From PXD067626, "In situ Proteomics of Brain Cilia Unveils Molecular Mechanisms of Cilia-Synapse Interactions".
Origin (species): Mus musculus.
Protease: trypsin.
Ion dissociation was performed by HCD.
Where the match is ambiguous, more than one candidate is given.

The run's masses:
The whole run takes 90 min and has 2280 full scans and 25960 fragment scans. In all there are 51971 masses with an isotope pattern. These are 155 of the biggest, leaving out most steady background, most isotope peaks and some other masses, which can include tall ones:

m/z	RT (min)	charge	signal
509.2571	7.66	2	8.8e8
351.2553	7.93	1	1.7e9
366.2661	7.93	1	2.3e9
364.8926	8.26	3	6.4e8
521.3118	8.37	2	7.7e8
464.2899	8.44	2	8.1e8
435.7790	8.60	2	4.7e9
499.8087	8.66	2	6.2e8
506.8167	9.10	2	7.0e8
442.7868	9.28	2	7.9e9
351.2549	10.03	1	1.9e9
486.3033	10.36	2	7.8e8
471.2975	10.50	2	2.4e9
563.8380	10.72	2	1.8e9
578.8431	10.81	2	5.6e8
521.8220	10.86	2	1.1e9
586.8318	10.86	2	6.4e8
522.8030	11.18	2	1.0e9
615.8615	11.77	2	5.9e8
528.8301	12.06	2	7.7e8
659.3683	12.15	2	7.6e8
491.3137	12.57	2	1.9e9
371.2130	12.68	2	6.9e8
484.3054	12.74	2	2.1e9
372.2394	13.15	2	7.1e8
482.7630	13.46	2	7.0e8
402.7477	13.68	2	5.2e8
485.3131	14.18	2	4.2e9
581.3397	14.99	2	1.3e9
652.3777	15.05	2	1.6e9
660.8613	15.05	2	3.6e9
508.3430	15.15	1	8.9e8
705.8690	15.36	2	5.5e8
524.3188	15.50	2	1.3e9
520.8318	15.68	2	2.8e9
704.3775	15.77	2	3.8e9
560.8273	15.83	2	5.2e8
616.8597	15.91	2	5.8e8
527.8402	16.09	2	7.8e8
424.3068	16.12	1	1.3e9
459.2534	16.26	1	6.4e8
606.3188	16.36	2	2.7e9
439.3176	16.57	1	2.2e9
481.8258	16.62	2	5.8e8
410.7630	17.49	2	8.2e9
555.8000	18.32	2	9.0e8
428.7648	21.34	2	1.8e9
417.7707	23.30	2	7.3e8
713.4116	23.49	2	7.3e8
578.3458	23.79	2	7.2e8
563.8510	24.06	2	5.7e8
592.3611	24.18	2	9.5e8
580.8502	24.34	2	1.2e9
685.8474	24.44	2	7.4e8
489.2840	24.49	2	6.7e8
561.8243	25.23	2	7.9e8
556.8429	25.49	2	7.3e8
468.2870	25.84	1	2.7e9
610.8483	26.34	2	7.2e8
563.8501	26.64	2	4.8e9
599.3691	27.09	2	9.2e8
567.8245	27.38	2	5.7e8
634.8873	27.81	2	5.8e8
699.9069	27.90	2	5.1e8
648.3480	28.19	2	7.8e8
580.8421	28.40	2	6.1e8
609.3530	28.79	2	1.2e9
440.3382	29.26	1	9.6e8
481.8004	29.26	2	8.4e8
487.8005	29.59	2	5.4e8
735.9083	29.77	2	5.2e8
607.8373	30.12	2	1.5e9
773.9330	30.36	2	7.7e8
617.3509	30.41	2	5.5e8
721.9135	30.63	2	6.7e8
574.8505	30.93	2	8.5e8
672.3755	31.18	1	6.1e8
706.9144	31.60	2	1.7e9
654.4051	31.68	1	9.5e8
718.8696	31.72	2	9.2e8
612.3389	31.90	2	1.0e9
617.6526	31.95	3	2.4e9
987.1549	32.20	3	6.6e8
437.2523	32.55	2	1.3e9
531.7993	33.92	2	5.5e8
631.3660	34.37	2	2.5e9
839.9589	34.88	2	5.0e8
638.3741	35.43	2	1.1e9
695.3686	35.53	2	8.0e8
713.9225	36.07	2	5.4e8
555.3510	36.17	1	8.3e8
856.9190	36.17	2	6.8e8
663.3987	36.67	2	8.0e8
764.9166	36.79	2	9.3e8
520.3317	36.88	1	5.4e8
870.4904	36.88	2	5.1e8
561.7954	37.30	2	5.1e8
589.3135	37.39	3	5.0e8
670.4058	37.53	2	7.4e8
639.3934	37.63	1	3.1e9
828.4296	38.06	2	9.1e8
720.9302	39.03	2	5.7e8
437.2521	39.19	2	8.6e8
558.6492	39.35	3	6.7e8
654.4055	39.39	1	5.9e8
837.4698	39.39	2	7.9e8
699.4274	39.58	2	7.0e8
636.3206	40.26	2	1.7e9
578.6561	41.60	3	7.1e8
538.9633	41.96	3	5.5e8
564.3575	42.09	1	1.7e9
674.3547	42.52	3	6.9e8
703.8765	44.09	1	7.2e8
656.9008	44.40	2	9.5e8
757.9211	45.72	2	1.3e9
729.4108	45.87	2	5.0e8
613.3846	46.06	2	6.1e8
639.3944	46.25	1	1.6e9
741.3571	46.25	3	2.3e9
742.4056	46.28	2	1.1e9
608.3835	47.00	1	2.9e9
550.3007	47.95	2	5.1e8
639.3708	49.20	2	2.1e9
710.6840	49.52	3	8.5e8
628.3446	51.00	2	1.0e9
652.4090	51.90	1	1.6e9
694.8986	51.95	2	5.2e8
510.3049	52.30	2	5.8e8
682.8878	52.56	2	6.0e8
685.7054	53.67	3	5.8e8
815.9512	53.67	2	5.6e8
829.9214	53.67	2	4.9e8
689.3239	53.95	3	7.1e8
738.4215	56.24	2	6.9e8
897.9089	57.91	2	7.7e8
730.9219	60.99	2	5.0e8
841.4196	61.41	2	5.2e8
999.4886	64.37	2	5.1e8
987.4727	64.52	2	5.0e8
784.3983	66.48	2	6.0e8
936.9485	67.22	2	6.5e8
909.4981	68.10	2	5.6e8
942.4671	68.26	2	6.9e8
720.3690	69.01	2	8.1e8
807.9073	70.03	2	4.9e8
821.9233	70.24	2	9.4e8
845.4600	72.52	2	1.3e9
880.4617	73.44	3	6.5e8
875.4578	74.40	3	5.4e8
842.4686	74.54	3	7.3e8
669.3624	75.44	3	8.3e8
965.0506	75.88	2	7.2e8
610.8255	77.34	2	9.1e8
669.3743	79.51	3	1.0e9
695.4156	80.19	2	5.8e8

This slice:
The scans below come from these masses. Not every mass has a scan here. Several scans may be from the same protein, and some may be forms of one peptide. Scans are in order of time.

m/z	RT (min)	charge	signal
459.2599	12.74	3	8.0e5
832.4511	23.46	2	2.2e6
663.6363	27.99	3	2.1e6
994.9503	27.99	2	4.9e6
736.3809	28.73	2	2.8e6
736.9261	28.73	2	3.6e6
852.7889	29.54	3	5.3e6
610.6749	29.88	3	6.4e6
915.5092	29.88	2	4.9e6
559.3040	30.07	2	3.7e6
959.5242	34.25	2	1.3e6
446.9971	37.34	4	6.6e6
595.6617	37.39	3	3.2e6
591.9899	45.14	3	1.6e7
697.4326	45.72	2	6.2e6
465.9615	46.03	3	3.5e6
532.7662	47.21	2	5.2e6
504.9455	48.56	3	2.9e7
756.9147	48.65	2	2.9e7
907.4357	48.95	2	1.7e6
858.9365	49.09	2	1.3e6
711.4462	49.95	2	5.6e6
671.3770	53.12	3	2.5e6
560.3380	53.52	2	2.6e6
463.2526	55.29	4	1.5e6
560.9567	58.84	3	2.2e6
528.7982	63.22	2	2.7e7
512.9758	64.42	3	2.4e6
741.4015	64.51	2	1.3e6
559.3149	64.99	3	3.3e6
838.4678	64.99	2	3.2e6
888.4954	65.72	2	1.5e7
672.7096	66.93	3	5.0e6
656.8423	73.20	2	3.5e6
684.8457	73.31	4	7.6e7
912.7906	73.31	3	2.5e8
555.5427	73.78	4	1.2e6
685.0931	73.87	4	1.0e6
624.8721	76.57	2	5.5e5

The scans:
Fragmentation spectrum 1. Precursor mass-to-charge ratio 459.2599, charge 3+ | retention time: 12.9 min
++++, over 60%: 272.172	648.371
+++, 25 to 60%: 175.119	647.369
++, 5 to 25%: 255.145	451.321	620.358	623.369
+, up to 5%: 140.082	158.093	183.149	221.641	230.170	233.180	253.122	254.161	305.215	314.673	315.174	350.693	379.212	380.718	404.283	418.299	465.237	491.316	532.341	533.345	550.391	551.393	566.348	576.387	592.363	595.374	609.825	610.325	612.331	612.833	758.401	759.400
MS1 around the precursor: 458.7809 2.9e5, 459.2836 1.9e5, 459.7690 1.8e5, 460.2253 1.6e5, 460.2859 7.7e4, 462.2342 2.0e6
Best hit: none found

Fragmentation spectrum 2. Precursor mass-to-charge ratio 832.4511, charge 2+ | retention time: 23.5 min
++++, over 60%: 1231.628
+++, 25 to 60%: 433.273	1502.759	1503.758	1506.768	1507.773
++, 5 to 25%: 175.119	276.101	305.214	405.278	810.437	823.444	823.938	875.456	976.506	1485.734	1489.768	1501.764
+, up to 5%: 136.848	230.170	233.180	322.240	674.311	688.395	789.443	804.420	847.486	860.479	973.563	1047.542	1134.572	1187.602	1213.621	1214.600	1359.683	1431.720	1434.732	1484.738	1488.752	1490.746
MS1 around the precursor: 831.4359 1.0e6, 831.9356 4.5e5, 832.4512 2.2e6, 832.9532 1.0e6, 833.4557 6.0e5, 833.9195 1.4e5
Best hit: [TMTpro]-QPSATALNTTAER
Match confidence: 99%
Matched peaks: y1 (175.12), cleaved tag (305.21), a1 (405.28), b1 (433.27), y6-NH3 (674.31), b4 (688.40), b5 (789.44), y7 (804.42), precursor-H2O++ (823.44), precursor-NH3++ (823.94), b6 (860.48), y8 (875.46), b7 (973.56), y9 (976.51), y10 (1047.54), y11 (1134.57), y12-H2O (1213.62), y12-NH3 (1214.60), y12 (1231.63), b12 (1489.77)

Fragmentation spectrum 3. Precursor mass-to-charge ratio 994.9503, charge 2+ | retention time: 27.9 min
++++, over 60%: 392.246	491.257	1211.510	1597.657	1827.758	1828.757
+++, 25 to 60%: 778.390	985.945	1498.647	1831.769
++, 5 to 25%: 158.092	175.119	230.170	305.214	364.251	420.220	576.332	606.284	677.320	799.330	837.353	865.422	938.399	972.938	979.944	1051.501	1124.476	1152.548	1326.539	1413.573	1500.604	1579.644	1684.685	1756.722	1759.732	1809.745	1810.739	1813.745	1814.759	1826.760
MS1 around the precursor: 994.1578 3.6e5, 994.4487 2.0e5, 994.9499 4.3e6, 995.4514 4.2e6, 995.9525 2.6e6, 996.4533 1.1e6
Best hit: [TMTpro]-SPSSDSWTC[Carbamidomethyl]ADASTGR
Match confidence: 99%
Matched peaks: y1-NH3 (158.09), y1 (175.12), cleaved tag (305.21), a1 (364.25), b1 (392.25), y4 (420.22), y5 (491.26), b3 (576.33), y6 (606.28), y7 (677.32), b5 (778.39), y15++ (799.33), y8 (837.35), b6 (865.42), y9 (938.40), precursor-H2O++ (985.95), b7 (1051.50), y10 (1124.48), b8 (1152.55), y11 (1211.51), y12 (1326.54), y13 (1413.57), b11 (1498.65), y14 (1500.60), y15-H2O (1579.64), y15 (1597.66)

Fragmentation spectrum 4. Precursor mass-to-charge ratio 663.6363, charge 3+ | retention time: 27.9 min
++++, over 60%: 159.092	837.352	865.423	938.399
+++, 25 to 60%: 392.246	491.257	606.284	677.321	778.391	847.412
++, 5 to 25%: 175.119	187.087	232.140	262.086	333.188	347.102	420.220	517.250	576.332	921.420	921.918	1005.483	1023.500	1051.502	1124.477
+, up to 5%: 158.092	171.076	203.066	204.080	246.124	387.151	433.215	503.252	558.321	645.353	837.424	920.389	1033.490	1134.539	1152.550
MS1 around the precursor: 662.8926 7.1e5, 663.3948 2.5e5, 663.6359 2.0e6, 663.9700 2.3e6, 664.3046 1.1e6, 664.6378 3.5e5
Same neutral mass as scan 3, in a different charge state and at about the same time. Shared peaks include scan 3's y1, y4, y5, y6, y7, y8, y9 and y10.
Best hit: [TMTpro]-SPSSDSWTC[Carbamidomethyl]ADASTGR
Match confidence: 99%
Matched peaks: y1-NH3 (158.09), imm. W (159.09), y1 (175.12), int(SD) (203.07), y2 (232.14), int(TC[Carbamidomethyl]) (262.09), y3 (333.19), int(C[Carbamidomethyl]AD) (347.10), int(PSSD) (387.15), b1 (392.25), y4 (420.22), y5 (491.26), b3-H2O (558.32), b3 (576.33), y6 (606.28), b4-H2O (645.35), y7 (677.32), b5 (778.39), y8 (837.35), a6 (837.42), b6-H2O (847.41), b6 (865.42), y9-H2O (920.39), y9 (938.40), a7 (1023.50), b7-H2O (1033.49), b7 (1051.50), y10 (1124.48), b8-H2O (1134.54), b8 (1152.55)

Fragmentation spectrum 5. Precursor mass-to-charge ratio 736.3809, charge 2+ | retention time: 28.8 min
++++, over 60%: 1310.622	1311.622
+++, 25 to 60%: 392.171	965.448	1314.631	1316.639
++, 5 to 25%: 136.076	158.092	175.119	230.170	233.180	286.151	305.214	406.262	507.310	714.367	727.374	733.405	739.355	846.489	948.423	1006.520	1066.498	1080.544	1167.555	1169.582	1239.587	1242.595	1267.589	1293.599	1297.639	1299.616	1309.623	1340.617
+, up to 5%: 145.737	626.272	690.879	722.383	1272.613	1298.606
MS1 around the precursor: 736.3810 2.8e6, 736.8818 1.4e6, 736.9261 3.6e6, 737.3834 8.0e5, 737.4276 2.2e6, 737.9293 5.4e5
Best hit: [TMTpro]-TTPEIC[Carbamidomethyl]YQR
Match confidence: 99%
Matched peaks: imm. Y (136.08), y1-NH3 (158.09), y1 (175.12), y2-NH3 (286.15), cleaved tag (305.21), b1 (406.26), b2 (507.31), y4 (626.27), precursor-H2O++ (727.37), b4 (733.41), y5 (739.36), b5 (846.49), y7-NH3 (948.42), y7 (965.45), b6 (1006.52), y8 (1066.50), b7 (1169.58), b8 (1297.64)

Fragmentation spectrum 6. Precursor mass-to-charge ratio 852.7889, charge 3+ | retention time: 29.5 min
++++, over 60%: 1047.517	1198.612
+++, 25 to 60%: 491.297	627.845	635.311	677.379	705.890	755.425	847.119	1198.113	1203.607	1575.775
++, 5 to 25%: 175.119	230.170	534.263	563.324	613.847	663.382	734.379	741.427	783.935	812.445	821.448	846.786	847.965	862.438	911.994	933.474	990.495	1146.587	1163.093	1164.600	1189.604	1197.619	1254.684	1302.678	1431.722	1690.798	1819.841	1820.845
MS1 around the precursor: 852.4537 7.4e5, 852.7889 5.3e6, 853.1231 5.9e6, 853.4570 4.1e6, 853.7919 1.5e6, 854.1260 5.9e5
Best hit: [TMTpro]-K[TMTpro]EDGSEVGVGGAQVTGSNTR
Match confidence: 99%
Matched peaks: y1 (175.12), b3++ (491.30), y5 (534.26), b5++ (563.32), b6++ (627.85), y6 (635.31), b7++ (677.38), b8++ (705.89), y7 (734.38), b9++ (755.43), b10++ (783.94), b11++ (812.45), precursor-H2O+++ (846.79), precursor-NH3+++ (847.12), b12++ (847.97), y8 (862.44), b13++ (911.99), y9 (933.47), y10 (990.50), y11 (1047.52), y12 (1146.59), y13 (1203.61), b6 (1254.68), y14 (1302.68), y15 (1431.72), y17 (1575.78), y18 (1690.80), y19 (1819.84), y19 iso1 (1820.85)

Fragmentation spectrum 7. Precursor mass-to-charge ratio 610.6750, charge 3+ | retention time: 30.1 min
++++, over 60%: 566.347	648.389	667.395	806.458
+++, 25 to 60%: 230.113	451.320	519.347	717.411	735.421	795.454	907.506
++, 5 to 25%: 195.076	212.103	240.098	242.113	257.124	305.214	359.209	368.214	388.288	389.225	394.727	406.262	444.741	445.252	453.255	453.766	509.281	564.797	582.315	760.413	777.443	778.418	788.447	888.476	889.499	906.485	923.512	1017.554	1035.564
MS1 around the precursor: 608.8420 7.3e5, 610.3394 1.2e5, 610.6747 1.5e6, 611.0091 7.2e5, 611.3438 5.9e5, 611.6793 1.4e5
Best hit: [TMTpro]-TIESATQQTDK[TMTpro]
Match confidence: 99%
Matched peaks: int(TQ-H2O) (212.10), int(TQ) (230.11), int(QQ) (257.12), cleaved tag (305.21), y4-H2O++ (389.23), b1 (406.26), y1 (451.32), y5-H2O++ (453.26), b2 (519.35), y2 (566.35), b3 (648.39), y3 (667.40), b4-H2O (717.41), b4 (735.42), y4-H2O (777.44), b5-H2O (788.45), y4 (795.45), b5 (806.46), b6-H2O (889.50), y5-NH3 (906.49), b6 (907.51), y5 (923.51), b7-H2O (1017.55), b7 (1035.56)

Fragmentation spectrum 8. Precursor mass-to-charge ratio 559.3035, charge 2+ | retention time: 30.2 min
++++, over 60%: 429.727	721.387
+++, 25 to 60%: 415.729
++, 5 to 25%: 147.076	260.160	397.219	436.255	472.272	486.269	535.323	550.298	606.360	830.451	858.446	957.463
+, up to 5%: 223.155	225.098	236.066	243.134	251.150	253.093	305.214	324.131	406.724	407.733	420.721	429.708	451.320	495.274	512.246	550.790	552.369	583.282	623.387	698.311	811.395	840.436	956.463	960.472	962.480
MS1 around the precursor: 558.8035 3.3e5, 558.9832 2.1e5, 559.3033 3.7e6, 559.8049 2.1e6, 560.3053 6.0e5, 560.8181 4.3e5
Best hit: [TMTpro]-MVADHLQ
Match confidence: 99%
Matched peaks: y1 (147.08), int(HL-CO) (223.16), int(DH-CO) (225.10), y2-NH3 (243.13), int(HL) (251.15), int(DH) (253.09), y2 (260.16), cleaved tag (305.21), int(ADH) (324.13), y3 (397.22), b5-H2O++ (420.72), b5++ (429.73), b1 (436.26), b6++ (486.27), y4 (512.25), b2 (535.32), precursor-H2O++ (550.30), precursor-NH3++ (550.79), y5 (583.28), b3 (606.36), b4 (721.39), a5 (830.45), b5-H2O (840.44), b5 (858.45)

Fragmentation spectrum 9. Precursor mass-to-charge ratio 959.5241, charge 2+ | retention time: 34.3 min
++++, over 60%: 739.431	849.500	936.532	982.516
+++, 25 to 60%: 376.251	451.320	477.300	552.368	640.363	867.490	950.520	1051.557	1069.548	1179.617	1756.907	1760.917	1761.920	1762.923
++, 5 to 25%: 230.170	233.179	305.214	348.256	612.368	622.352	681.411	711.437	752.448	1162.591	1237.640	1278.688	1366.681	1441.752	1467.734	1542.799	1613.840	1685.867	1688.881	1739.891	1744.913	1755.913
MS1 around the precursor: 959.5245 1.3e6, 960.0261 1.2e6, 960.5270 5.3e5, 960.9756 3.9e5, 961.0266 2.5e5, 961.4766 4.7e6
Best hit: [TMTpro]-ATYVQDSPAETK[TMTpro]
Match confidence: 99%
Matched peaks: cleaved tag (305.21), a1 (348.26), b1 (376.25), y1 (451.32), b2 (477.30), y2 (552.37), a3 (612.37), b3-H2O (622.35), b3 (640.36), y3 (681.41), a4 (711.44), b4 (739.43), y4 (752.45), y5 (849.50), b5 (867.49), y6 (936.53), precursor-H2O++ (950.52), b6 (982.52), y7 (1051.56), b7 (1069.55), y8-NH3 (1162.59), y8 (1179.62), b9 (1237.64), y9 (1278.69), b10 (1366.68), y10 (1441.75), b11 (1467.73), y11 (1542.80)

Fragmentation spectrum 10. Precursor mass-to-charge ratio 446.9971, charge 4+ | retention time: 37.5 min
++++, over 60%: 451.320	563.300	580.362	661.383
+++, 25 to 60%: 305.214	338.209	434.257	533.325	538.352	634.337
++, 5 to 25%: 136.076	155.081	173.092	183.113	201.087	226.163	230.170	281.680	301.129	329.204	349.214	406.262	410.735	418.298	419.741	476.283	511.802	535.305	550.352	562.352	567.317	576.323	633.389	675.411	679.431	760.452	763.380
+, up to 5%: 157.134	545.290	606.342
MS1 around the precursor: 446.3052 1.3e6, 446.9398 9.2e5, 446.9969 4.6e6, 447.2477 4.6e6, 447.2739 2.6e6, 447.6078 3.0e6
Best hit: [TMTpro]-EEAEALYHSK[TMTpro]
Match confidence: 99%
Matched peaks: imm. Y (136.08), int(EA-CO) (173.09), int(EA) (201.09), y1++ (226.16), int(YH) (301.13), cleaved tag (305.21), y3-H2O++ (329.20), y3++ (338.21), a1 (406.26), y4-H2O++ (410.74), y4++ (419.74), b1 (434.26), y1 (451.32), y5++ (476.28), y6++ (511.80), a2 (535.31), y2 (538.35), b2-H2O (545.29), b2 (563.30), y7-H2O++ (567.32), y7++ (576.32), a3 (606.34), b3 (634.34), y3 (675.41), b4 (763.38)

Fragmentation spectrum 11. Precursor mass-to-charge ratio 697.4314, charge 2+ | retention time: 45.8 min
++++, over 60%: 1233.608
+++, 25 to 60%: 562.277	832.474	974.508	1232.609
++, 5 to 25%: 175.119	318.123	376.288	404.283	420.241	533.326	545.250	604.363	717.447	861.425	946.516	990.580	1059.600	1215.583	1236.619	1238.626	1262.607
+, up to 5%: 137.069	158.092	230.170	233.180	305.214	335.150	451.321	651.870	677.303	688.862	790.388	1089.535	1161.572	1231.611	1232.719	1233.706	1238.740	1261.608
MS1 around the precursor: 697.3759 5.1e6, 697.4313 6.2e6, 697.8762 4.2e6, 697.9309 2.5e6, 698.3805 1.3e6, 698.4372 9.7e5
Best hit: [TMTpro]-VPDVDIK[TMTpro]
Match confidence: 55%
Matched peaks: cleaved tag (305.21), a1 (376.29), b1 (404.28), y1 (451.32), y6 (990.58)

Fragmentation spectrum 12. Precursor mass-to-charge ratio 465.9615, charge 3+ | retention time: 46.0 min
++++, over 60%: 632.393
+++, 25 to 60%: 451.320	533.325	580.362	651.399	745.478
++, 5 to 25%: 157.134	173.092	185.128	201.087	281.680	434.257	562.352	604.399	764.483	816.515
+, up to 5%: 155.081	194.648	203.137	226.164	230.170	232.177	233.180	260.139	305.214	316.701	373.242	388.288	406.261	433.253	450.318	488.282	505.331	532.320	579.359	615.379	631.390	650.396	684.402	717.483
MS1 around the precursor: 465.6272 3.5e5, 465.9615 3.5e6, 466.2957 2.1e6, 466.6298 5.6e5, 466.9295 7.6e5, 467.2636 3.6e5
Best hit: [TMTpro]-EVVLAEK[TMTpro]
Match confidence: 90%
Matched peaks: int(LA-CO) (157.13), int(AE-CO) (173.09), int(LA) (185.13), int(AE) (201.09), y1++ (226.16), y2-H2O++ (281.68), cleaved tag (305.21), a1 (406.26), b1 (434.26), y1 (451.32), a2 (505.33), b2 (533.33), y2-H2O (562.35), y2 (580.36), a3 (604.40), b3 (632.39), y3 (651.40), a4 (717.48), b4 (745.48), y4 (764.48), b5 (816.52)

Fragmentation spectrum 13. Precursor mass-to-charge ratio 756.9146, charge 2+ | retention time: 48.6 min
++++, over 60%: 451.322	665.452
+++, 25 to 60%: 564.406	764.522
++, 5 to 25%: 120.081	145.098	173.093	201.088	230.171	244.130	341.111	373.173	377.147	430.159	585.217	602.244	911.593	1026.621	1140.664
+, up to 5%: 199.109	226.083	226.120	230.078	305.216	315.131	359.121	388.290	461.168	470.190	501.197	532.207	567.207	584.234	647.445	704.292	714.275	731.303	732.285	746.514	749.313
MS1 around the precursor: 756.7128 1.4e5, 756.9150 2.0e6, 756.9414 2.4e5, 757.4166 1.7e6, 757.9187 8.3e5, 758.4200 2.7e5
Best hit: TAAENDFVTLK[TMTpro]
Match confidence: 99%
Matched peaks: imm. F (120.08), a2 (145.10), b2 (173.09), int(AE) (201.09), b3-H2O (226.12), int(ND) (230.08), b3 (244.13), cleaved tag (305.22), int(AEN) (315.13), int(END-H2O) (341.11), int(END) (359.12), b4 (373.17), int(NDF) (377.15), int(AEND) (430.16), y1 (451.32), b5-NH3 (470.19), y2 (564.41), b6-H2O (584.23), b6-NH3 (585.22), b6 (602.24), y3-H2O (647.45), y3 (665.45), b7-H2O (731.30), b7-NH3 (732.29), y4-H2O (746.51), b7 (749.31), y4 (764.52), y5 (911.59), y6 (1026.62), y7 (1140.66)

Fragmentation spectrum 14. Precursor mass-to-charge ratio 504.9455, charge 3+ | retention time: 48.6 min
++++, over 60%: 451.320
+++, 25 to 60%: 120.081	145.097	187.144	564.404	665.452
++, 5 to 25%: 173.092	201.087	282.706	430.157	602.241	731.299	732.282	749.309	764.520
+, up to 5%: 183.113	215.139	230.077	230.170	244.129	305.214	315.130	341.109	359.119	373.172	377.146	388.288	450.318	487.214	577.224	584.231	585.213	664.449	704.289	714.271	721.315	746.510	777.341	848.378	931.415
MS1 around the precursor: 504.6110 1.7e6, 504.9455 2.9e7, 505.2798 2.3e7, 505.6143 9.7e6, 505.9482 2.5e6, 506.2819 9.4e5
The same neutral mass as scan 13, at another charge and at about the same time. Shared peaks include scan 13's b3, b4, b6, b7, y1, y2, y3 and y4.
Best hit: TAAENDFVTLK[TMTpro]
Match confidence: 99%
Matched peaks: imm. F (120.08), a2 (145.10), b2 (173.09), int(TL-CO) (187.14), int(AE) (201.09), int(TL) (215.14), int(ND) (230.08), b3 (244.13), y2++ (282.71), cleaved tag (305.21), int(AEN) (315.13), int(END-H2O) (341.11), int(END) (359.12), b4 (373.17), int(NDF) (377.15), int(AEND) (430.16), y1 (451.32), b5 (487.21), y2 (564.40), b6-H2O (584.23), b6-NH3 (585.21), b6 (602.24), y3 (665.45), a7 (721.32), b7-H2O (731.30), b7-NH3 (732.28), y4-H2O (746.51), b7 (749.31), y4 (764.52), b8 (848.38), b9-H2O (931.42)

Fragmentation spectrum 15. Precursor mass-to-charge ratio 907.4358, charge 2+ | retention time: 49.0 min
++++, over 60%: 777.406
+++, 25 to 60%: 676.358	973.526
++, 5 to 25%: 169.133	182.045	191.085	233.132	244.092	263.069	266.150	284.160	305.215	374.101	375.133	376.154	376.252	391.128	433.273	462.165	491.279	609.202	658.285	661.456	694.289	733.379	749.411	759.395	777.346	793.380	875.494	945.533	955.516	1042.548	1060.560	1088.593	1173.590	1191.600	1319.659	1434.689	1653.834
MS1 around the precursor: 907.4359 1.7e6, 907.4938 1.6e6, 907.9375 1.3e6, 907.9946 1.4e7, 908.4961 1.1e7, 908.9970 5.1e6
Best hit: [TMTpro]-ADGQTPVSMQDM[Oxidation]LT
Match confidence: 99%
Matched peaks: int(QD) (244.09), int(DM[Oxidation]) (263.07), int(PVS-H2O) (266.15), int(PVS) (284.16), cleaved tag (305.22), int(MQD) (375.13), int(DM[Oxidation]L) (376.15), b1 (376.25), int(QDM[Oxidation]) (391.13), int(SMQD) (462.17), b2 (491.28), int(PVSMQD) (658.29), b4 (676.36), a5 (749.41), b5-H2O (759.40), y7-CH4SO (777.35), b5 (777.41), a7 (945.53), b7-H2O (955.52), b7 (973.53), b8-H2O (1042.55), b8 (1060.56), b9-H2O (1173.59), b9 (1191.60), b10 (1319.66), b11 (1434.69)

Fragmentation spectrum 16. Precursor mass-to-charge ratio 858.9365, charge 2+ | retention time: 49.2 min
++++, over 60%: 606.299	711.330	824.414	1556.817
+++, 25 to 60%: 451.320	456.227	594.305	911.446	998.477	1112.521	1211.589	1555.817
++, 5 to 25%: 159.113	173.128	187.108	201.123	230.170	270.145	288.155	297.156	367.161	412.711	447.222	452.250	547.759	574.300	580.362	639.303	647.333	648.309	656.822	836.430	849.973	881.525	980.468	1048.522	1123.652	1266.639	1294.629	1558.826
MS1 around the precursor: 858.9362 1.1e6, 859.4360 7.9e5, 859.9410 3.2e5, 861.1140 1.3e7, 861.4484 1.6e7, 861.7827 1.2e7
Best hit: [TMTpro]-M[Oxidation]SGDLSSNVTVSVT
Match confidence: 99%
Matched peaks: y2-H2O (201.12), y3-H2O (288.16), b1 (452.25), b4-CH4SO (647.33), b4 (711.33), b5 (824.41), b6 (911.45), b7-H2O (980.47), b7 (998.48), b8-CH4SO (1048.52), b8 (1112.52), b9 (1211.59), b10-H2O (1294.63)

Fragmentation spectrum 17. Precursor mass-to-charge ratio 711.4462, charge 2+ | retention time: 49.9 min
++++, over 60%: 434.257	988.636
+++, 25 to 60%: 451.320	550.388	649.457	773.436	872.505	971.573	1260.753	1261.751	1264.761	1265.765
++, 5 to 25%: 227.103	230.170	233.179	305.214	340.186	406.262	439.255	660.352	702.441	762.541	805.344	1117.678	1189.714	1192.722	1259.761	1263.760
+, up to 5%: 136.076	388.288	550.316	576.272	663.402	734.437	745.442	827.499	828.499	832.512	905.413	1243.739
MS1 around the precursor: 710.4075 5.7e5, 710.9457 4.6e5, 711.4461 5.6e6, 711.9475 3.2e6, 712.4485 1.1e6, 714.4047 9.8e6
Best hit: [TMTpro]-EPEIVVK[TMTpro]
Match confidence: 98%
Matched peaks: int(PE) (227.10), cleaved tag (305.21), int(PEI) (340.19), a1 (406.26), b1 (434.26), int(PEIV) (439.26), y1 (451.32), y2 (550.39), y3 (649.46), b3 (660.35), precursor-H2O++ (702.44), a4 (745.44), y4 (762.54), b4 (773.44), b5 (872.51), b6 (971.57), y6 (988.64)

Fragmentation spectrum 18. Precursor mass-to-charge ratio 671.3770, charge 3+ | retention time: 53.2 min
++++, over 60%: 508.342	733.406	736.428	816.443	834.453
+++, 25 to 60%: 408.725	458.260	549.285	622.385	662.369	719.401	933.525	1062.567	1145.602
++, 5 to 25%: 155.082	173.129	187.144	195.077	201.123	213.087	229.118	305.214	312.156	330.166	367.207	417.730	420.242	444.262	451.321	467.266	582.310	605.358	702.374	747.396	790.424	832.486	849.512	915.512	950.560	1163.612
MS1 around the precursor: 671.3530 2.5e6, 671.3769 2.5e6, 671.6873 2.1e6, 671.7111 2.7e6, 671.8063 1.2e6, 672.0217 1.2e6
Best hit: [TMTpro]-DEIATVETINNGK[TMTpro]
Match confidence: 99%
Matched peaks: int(TV-CO) (173.13), int(TV) (201.12), int(VE) (229.12), cleaved tag (305.21), int(TVE-H2O) (312.16), int(TVE) (330.17), b1 (420.24), y1 (451.32), y6-NH3++ (467.27), y2 (508.34), b2 (549.29), y3-NH3 (605.36), y3 (622.39), b3 (662.37), y4-NH3 (719.40), b4 (733.41), y4 (736.43), b5-H2O (816.44), y5-NH3 (832.49), b5 (834.45), y5 (849.51), b6-H2O (915.51), b6 (933.53), y6 (950.56), b7 (1062.57), b8-H2O (1145.60), b8 (1163.61)

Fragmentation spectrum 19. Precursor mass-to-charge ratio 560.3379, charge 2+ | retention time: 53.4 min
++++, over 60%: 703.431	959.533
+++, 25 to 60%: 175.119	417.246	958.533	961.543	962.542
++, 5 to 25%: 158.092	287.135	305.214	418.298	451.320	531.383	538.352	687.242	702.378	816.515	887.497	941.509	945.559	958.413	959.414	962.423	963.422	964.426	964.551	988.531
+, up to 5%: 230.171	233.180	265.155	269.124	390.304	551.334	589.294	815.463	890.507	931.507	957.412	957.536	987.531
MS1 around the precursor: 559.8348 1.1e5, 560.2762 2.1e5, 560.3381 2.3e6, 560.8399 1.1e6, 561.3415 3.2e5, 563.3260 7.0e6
Best hit: [TMTpro]-ILGDIER
Match confidence: 95%
Matched peaks: y1-NH3 (158.09), y1 (175.12), y2-NH3 (287.14), cleaved tag (305.21), a1 (390.30), y3 (417.25), b1 (418.30), b2 (531.38), precursor-H2O++ (551.33), y5 (589.29), y6 (702.38), b4 (703.43), b5 (816.52), b6 (945.56)

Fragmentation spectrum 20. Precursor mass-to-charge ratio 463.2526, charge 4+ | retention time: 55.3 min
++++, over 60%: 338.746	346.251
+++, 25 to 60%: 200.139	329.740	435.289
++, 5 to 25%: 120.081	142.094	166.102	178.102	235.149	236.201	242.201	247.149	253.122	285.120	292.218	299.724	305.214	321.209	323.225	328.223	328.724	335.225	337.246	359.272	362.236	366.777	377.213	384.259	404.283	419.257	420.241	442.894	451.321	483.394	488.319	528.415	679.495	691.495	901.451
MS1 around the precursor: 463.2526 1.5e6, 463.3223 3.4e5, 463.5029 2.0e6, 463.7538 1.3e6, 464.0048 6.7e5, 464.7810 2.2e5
Best hit: [TMTpro]-VPHDPVALEEHFR
Match confidence: 90%
Matched peaks: imm. F (120.08), cleaved tag (305.21), b4++ (377.21), b1 (404.28), y7 (901.45)

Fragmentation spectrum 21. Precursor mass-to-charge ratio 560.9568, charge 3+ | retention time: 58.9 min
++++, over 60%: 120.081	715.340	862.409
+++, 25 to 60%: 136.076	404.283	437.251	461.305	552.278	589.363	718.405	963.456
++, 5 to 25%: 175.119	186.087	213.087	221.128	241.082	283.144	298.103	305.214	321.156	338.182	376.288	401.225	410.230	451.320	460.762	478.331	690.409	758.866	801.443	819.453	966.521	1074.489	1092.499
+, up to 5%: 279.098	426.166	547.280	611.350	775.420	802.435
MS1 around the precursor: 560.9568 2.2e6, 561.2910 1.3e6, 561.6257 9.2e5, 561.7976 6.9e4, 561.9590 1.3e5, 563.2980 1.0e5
Best hit: [TMTpro]-VGQETFYDVYR
Match confidence: 99%
Matched peaks: imm. F (120.08), imm. Y (136.08), y1 (175.12), int(GQ) (186.09), int(YD) (279.10), cleaved tag (305.21), y2-NH3 (321.16), y2 (338.18), a1 (376.29), b1 (404.28), int(FYD) (426.17), y3 (437.25), b2 (461.31), y4 (552.28), b3 (589.36), a4 (690.41), y5 (715.34), b4 (718.41), b5-H2O (801.44), b5 (819.45), y6 (862.41), y7 (963.46), b6 (966.52), y8-H2O (1074.49), y8 (1092.50)

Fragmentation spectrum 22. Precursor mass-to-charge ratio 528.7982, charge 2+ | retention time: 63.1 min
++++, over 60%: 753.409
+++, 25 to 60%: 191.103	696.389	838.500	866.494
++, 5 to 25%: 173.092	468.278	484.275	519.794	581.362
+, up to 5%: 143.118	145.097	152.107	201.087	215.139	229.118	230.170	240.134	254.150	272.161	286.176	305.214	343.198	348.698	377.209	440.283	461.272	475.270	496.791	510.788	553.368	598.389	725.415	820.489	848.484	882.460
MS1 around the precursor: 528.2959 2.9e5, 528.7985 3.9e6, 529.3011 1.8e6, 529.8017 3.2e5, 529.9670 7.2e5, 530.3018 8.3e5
Best hit: [TMTpro]-YLDGLTA
Match confidence: 98%
Matched peaks: y2-H2O (173.09), y2 (191.10), int(LT) (215.14), int(LD) (229.12), int(GLT-H2O) (254.15), int(GLT) (272.16), y3-H2O (286.18), cleaved tag (305.21), y4-H2O (343.20), a1 (440.28), b1 (468.28), precursor-H2O++ (519.79), a2 (553.37), b2 (581.36), b3 (696.39), a4 (725.42), b4 (753.41), a5 (838.50), b5-H2O (848.48), b5 (866.49)

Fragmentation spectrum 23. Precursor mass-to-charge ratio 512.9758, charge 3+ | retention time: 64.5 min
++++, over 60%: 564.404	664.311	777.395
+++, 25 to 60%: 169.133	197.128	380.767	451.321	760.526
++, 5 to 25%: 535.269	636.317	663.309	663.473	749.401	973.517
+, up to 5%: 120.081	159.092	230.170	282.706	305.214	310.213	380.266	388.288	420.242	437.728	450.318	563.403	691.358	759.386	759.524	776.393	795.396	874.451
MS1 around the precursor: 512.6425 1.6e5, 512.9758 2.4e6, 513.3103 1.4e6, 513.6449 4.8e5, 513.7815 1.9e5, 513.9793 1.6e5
Best hit: [TMTpro]-DDEIPVLK[TMTpro]
Match confidence: 99%
Matched peaks: int(PV-CO) (169.13), int(PV) (197.13), y2++ (282.71), cleaved tag (305.21), int(IPV) (310.21), y4++ (380.77), b1 (420.24), y1 (451.32), b2 (535.27), y2 (564.40), a3 (636.32), y3 (663.47), b3 (664.31), a4 (749.40), b4-H2O (759.39), y4 (760.53), b4 (777.40), b5 (874.45), b6 (973.52)

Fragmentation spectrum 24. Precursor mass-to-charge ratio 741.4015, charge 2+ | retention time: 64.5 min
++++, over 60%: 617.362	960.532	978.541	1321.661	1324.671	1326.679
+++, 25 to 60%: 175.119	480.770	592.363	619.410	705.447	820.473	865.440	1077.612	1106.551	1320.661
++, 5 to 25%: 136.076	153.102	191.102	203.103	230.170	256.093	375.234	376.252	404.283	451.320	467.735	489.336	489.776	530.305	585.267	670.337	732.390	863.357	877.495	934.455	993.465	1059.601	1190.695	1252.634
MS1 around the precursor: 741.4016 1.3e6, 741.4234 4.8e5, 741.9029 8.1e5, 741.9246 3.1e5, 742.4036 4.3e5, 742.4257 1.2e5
Best hit: [TMTpro]-ALTC[Carbamidomethyl]DLESLR
Match confidence: 99%
Matched peaks: y1 (175.12), y3 (375.23), b1 (376.25), b2 (489.34), y5 (617.36), y6 (732.39), b5 (865.44), y8 (993.47), y9 (1106.55)

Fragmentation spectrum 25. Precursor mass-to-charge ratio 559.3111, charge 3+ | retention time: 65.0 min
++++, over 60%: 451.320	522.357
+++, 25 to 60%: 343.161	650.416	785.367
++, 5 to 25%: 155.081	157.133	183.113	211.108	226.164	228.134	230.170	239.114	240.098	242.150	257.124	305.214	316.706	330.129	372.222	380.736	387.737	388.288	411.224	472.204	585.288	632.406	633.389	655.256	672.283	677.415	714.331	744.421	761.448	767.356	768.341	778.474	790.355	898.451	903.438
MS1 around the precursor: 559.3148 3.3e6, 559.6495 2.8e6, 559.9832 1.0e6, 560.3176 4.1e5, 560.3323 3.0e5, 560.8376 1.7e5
Best hit: LNDLEEALQQAK[TMTpro]
Match confidence: 99%
Matched peaks: b2-NH3 (211.11), y1++ (226.16), b2 (228.13), int(LQ) (242.15), int(QQ) (257.12), cleaved tag (305.21), int(EEA) (330.13), b3 (343.16), y1 (451.32), int(NDLE) (472.20), y2 (522.36), b5 (585.29), y3-H2O (632.41), y3-NH3 (633.39), y3 (650.42), b6 (714.33), y4-NH3 (761.45), b7-H2O (767.36), b7-NH3 (768.34), y4 (778.47), b7 (785.37), b8 (898.45)

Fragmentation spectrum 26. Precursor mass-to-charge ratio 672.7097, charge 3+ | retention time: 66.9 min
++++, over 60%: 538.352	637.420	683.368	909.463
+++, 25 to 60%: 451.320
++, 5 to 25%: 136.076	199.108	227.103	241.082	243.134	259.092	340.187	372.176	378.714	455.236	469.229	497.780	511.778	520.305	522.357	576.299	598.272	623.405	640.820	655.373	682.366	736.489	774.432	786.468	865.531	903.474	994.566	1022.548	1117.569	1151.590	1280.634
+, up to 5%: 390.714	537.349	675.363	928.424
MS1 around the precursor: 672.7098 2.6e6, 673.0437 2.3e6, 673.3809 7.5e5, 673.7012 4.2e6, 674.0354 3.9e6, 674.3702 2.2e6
Best hit: [TMTpro]-SQYPEIEEVVSK[TMTpro]
Match confidence: 99%
Matched peaks: imm. Y (136.08), int(PE-CO) (199.11), int(PE) (227.10), int(EE-H2O) (241.08), int(EI) (243.13), int(EE) (259.09), int(PEI) (340.19), int(EIE) (372.18), y1 (451.32), int(PEIE) (469.23), b2 (520.31), y2 (538.35), int(PEIEE) (598.27), y3 (637.42), a3 (655.37), b3 (683.37), y4 (736.49), y5 (865.53), b5 (909.46), y6 (994.57), b6 (1022.55), b7 (1151.59), b8 (1280.63)

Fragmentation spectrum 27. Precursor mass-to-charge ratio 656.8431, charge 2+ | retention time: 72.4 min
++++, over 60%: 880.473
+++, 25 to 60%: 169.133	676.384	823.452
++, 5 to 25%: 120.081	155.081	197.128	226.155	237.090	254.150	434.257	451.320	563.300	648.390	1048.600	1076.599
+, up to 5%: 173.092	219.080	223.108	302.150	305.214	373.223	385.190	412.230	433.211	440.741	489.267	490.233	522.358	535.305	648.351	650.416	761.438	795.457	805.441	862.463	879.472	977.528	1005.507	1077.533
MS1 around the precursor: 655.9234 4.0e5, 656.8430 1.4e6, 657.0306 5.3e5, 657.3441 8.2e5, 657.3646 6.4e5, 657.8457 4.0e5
Best hit: [TMTpro]-EEIFGPVMS
Match confidence: 99%
Matched peaks: imm. F (120.08), int(GP) (155.08), int(PV-CO) (169.13), int(PV) (197.13), y2-H2O (219.08), y2 (237.09), int(GPV) (254.15), int(FGP) (302.15), cleaved tag (305.21), int(GPVM) (385.19), y4 (433.21), b1 (434.26), y5 (490.23), a2 (535.31), b2 (563.30), a3 (648.39), b3 (676.38), a4 (795.46), b4-H2O (805.44), b4 (823.45), b5-H2O (862.46), b5 (880.47), b6 (977.53), a7 (1048.60), b7 (1076.60)

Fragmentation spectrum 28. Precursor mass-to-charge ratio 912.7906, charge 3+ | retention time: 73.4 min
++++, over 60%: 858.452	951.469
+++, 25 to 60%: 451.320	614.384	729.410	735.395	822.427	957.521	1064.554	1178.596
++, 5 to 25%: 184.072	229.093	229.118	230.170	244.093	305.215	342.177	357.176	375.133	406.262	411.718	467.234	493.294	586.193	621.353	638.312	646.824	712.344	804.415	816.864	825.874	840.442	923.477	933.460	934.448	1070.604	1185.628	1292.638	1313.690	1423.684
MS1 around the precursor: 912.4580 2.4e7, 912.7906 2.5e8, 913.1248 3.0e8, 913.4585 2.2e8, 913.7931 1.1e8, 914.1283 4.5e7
Best hit: [TMTpro]-TSQNSELNNMQDLVEDYK[TMTpro]
Match confidence: 99%
Matched peaks: int(NN) (229.09), int(DL) (229.12), int(QD) (244.09), cleaved tag (305.22), int(LNN) (342.18), int(ELN) (357.18), int(MQD) (375.13), b1 (406.26), y1 (451.32), b2 (493.29), y2 (614.38), b3 (621.35), y3 (729.41), b4 (735.40), b5-H2O (804.42), b5 (822.43), y4-H2O (840.44), y4 (858.45), a6 (923.48), b6-H2O (933.46), b6-NH3 (934.45), b6 (951.47), y5 (957.52), b7 (1064.55), y6 (1070.60), b8 (1178.60), y7 (1185.63), b9 (1292.64), y8 (1313.69), b10 (1423.68)

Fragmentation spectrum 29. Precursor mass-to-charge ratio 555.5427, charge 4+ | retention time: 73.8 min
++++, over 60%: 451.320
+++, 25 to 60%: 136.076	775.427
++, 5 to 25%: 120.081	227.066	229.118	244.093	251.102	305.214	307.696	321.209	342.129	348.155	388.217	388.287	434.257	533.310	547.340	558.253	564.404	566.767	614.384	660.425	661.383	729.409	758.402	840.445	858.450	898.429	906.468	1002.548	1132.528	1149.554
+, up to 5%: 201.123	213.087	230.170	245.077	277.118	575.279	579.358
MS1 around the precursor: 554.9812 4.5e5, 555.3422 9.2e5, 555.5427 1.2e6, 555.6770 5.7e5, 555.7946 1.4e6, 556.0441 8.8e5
Relative to scan 28, the neutral mass is about 517.21 Da lighter. Shared peaks include scan 28's y1, y2, y3 and y4. Shifted by that mass: that scan's b6 to 434.26 (b1 here), b7 to 547.34 (b2 here), b8 to 661.38 (b3 here), b9 to 775.43 (b4 here), b10 to 906.47 (b5 here).
Best hit: [TMTpro]-ELNNMQDLVEDYK[TMTpro]
Match confidence: 99%
Matched peaks: imm. Y (136.08), int(DL-CO) (201.12), int(ED-H2O) (227.07), int(DL) (229.12), int(QD) (244.09), int(ED) (245.08), cleaved tag (305.21), y2++ (307.70), b1 (434.26), y1 (451.32), b2 (547.34), y2 (614.38), b3 (661.38), y3 (729.41), b4-NH3 (758.40), b4 (775.43), y4-H2O (840.45), y4 (858.45), b5 (906.47), b7-NH3 (1132.53), b7 (1149.55)

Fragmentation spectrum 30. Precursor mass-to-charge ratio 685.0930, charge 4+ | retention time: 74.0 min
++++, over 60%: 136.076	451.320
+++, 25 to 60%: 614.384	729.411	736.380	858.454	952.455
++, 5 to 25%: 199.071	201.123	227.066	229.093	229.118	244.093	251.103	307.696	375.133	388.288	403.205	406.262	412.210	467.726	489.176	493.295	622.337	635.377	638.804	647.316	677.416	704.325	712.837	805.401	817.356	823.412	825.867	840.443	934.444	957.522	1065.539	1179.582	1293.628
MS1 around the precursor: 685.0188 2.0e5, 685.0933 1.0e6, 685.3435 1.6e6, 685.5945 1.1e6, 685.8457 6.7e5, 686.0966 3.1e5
Compared with scan 28, this peptide measures about 0.99 Da heavier. The peaks in common include that scan's b1, b2, y1, y2, y3, y4 and y5. Shifted by that mass: scan 28's b3 to 622.34, b4 to 736.38, b5 to 823.41, b6 to 952.46, b7 to 1065.54.
Best hit: [TMTpro]-TSQ[Deamidated]NSELNNMQDLVEDYK[TMTpro]
Match confidence: 75%
Close rivals: [TMTpro]-TSQN[Deamidated]SELNNMQDLVEDYK[TMTpro] (prob. 20%)
Matched peaks for the leading candidate: imm. Y (136.08), int(DL-CO) (201.12), int(NN) (229.09), int(DL) (229.12), int(Q[Deamidated]N) (244.09), y2++ (307.70), int(MQD) (375.13), b1 (406.26), y1 (451.32), int(NMQD) (489.18), b2 (493.30), y2 (614.38), b3 (622.34), y3 (729.41), b4 (736.38), b5-H2O (805.40), b5 (823.41), y4-H2O (840.44), y4 (858.45), b6-H2O (934.44), b6 (952.46), y5 (957.52), b7 (1065.54), b8 (1179.58), b9 (1293.63)

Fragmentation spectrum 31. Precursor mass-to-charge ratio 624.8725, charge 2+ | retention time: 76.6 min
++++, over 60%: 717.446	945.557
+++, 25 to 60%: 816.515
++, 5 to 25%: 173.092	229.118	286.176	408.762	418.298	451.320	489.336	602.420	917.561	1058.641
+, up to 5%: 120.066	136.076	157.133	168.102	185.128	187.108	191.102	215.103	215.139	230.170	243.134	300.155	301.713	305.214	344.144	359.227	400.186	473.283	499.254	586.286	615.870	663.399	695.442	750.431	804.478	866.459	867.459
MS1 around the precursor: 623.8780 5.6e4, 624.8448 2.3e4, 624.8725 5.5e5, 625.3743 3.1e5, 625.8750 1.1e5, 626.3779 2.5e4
Best hit: [TMTpro]-LALDVEIAT
Match confidence: 99%
Matched peaks: y1 (120.07), int(AL-CO) (157.13), y2-H2O (173.09), int(AL) (185.13), int(DV-CO) (187.11), y2 (191.10), int(DV) (215.10), int(EI-CO) (215.14), int(LD) (229.12), int(EI) (243.13), y3-H2O (286.18), int(ALD) (300.16), cleaved tag (305.21), int(DVE) (344.14), b1 (418.30), b2 (489.34), b3 (602.42), precursor-H2O++ (615.87), b4 (717.45), b5 (816.52), a6 (917.56), b6 (945.56), b7 (1058.64)

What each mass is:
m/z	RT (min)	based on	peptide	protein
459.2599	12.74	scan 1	unlabelled	-
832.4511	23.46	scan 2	[TMTpro]-QPSATALNTTAER	Gprin3
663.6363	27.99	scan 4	[TMTpro]-SPSSDSWTC[Carbamidomethyl]ADASTGR	Arfgap1
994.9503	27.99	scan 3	[TMTpro]-SPSSDSWTC[Carbamidomethyl]ADASTGR	Arfgap1
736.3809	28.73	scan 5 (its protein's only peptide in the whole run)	[TMTpro]-TTPEIC[Carbamidomethyl]YQR	Tk2 (rests on one peptide)
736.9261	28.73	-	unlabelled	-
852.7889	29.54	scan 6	[TMTpro]-K[TMTpro]EDGSEVGVGGAQVTGSNTR	Cul3
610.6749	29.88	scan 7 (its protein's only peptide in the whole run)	[TMTpro]-TIESATQQTDK[TMTpro]	Srp72 (rests on one peptide)
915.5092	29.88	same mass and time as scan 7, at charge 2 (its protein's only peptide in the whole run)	[TMTpro]-TIESATQQTDK[TMTpro]	Srp72 (rests on one peptide)
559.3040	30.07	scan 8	[TMTpro]-MVADHLQ	Cul2
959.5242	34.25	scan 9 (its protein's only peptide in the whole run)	[TMTpro]-ATYVQDSPAETK[TMTpro]	Gabra3 (rests on one peptide)
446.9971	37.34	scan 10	[TMTpro]-EEAEALYHSK[TMTpro]	KRT2 of Homo sapiens (or a close relative), a contaminant
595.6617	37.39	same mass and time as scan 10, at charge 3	[TMTpro]-EEAEALYHSK[TMTpro]	KRT2 of Homo sapiens (or a close relative), a contaminant
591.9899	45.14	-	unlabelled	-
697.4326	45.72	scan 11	[TMTpro]-VPDVDIK[TMTpro] (uncertain)	Ahnak, if the peptide is right
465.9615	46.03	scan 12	[TMTpro]-EVVLAEK[TMTpro]	-
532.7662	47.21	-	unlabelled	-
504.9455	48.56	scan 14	TAAENDFVTLK[TMTpro]	KRT2 of Homo sapiens (or a close relative), a contaminant
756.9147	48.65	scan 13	TAAENDFVTLK[TMTpro]	KRT2 of Homo sapiens (or a close relative), a contaminant
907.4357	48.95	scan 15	[TMTpro]-ADGQTPVSMQDM[Oxidation]LT	Cyp46a1
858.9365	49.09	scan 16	[TMTpro]-M[Oxidation]SGDLSSNVTVSVT	KRT2 of Homo sapiens (or a close relative), a contaminant
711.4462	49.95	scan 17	[TMTpro]-EPEIVVK[TMTpro]	Gprin3
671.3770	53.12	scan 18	[TMTpro]-DEIATVETINNGK[TMTpro]	Aldh9a1
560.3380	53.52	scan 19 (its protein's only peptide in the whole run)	[TMTpro]-ILGDIER	Crnkl1 (rests on one peptide)
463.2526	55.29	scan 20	[TMTpro]-VPHDPVALEEHFR	Swap70
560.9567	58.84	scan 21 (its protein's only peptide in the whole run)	[TMTpro]-VGQETFYDVYR	Uqcc5 (rests on one peptide)
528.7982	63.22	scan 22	[TMTpro]-YLDGLTA	KRT2 of Homo sapiens (or a close relative), a contaminant
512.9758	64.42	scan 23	[TMTpro]-DDEIPVLK[TMTpro]	Eif5b
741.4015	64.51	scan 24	[TMTpro]-ALTC[Carbamidomethyl]DLESLR	Gfap
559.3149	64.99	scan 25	LNDLEEALQQAK[TMTpro]	KRT2 of Homo sapiens (or a close relative), a contaminant
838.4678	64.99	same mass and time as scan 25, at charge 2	LNDLEEALQQAK[TMTpro]	KRT2 of Homo sapiens (or a close relative), a contaminant
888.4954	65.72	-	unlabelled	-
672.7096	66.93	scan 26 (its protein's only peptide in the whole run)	[TMTpro]-SQYPEIEEVVSK[TMTpro]	Ndufaf4 (rests on one peptide)
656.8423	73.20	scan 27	[TMTpro]-EEIFGPVMS	Aldh9a1
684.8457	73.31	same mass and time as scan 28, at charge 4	[TMTpro]-TSQNSELNNMQDLVEDYK[TMTpro]	KRT2 of Homo sapiens (or a close relative), a contaminant
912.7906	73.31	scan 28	[TMTpro]-TSQNSELNNMQDLVEDYK[TMTpro]	KRT2 of Homo sapiens (or a close relative), a contaminant
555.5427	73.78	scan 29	[TMTpro]-ELNNMQDLVEDYK[TMTpro]	KRT2 of Homo sapiens (or a close relative), a contaminant
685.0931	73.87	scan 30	[TMTpro]-TSQ[Deamidated]NSELNNMQDLVEDYK[TMTpro] (site uncertain)	KRT2 of Homo sapiens (or a close relative), a contaminant
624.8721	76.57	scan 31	[TMTpro]-LALDVEIAT	KRT2 of Homo sapiens (or a close relative), a contaminant

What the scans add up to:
- Scans 2 and 17: 2 peptides of G protein-regulated inducer of neurite outgrowth 3 (Gprin3, Q8BWS5). These scans cover residues 240-252 and 481-487 of its 763 residues.
- Scans 10, 13, 14, 16, 22, 25, 28, 29, 30 and 31: 8 peptides of Keratin, type II cytoskeletal 2 epidermal (KRT2, P35908, Homo sapiens), a common contaminant. These scans cover residues 239-245, 248-265, 276-286, 365-374, 442-453, 471-479 and 491-504 of its 639 residues. 1 of the peptides could also come from a close relative.
- Scans 18 and 27: 2 peptides of 4-trimethylaminobutyraldehyde dehydrogenase (Aldh9a1, Q9JLJ2). These scans cover residues 89-101 and 390-398 of its 494 residues.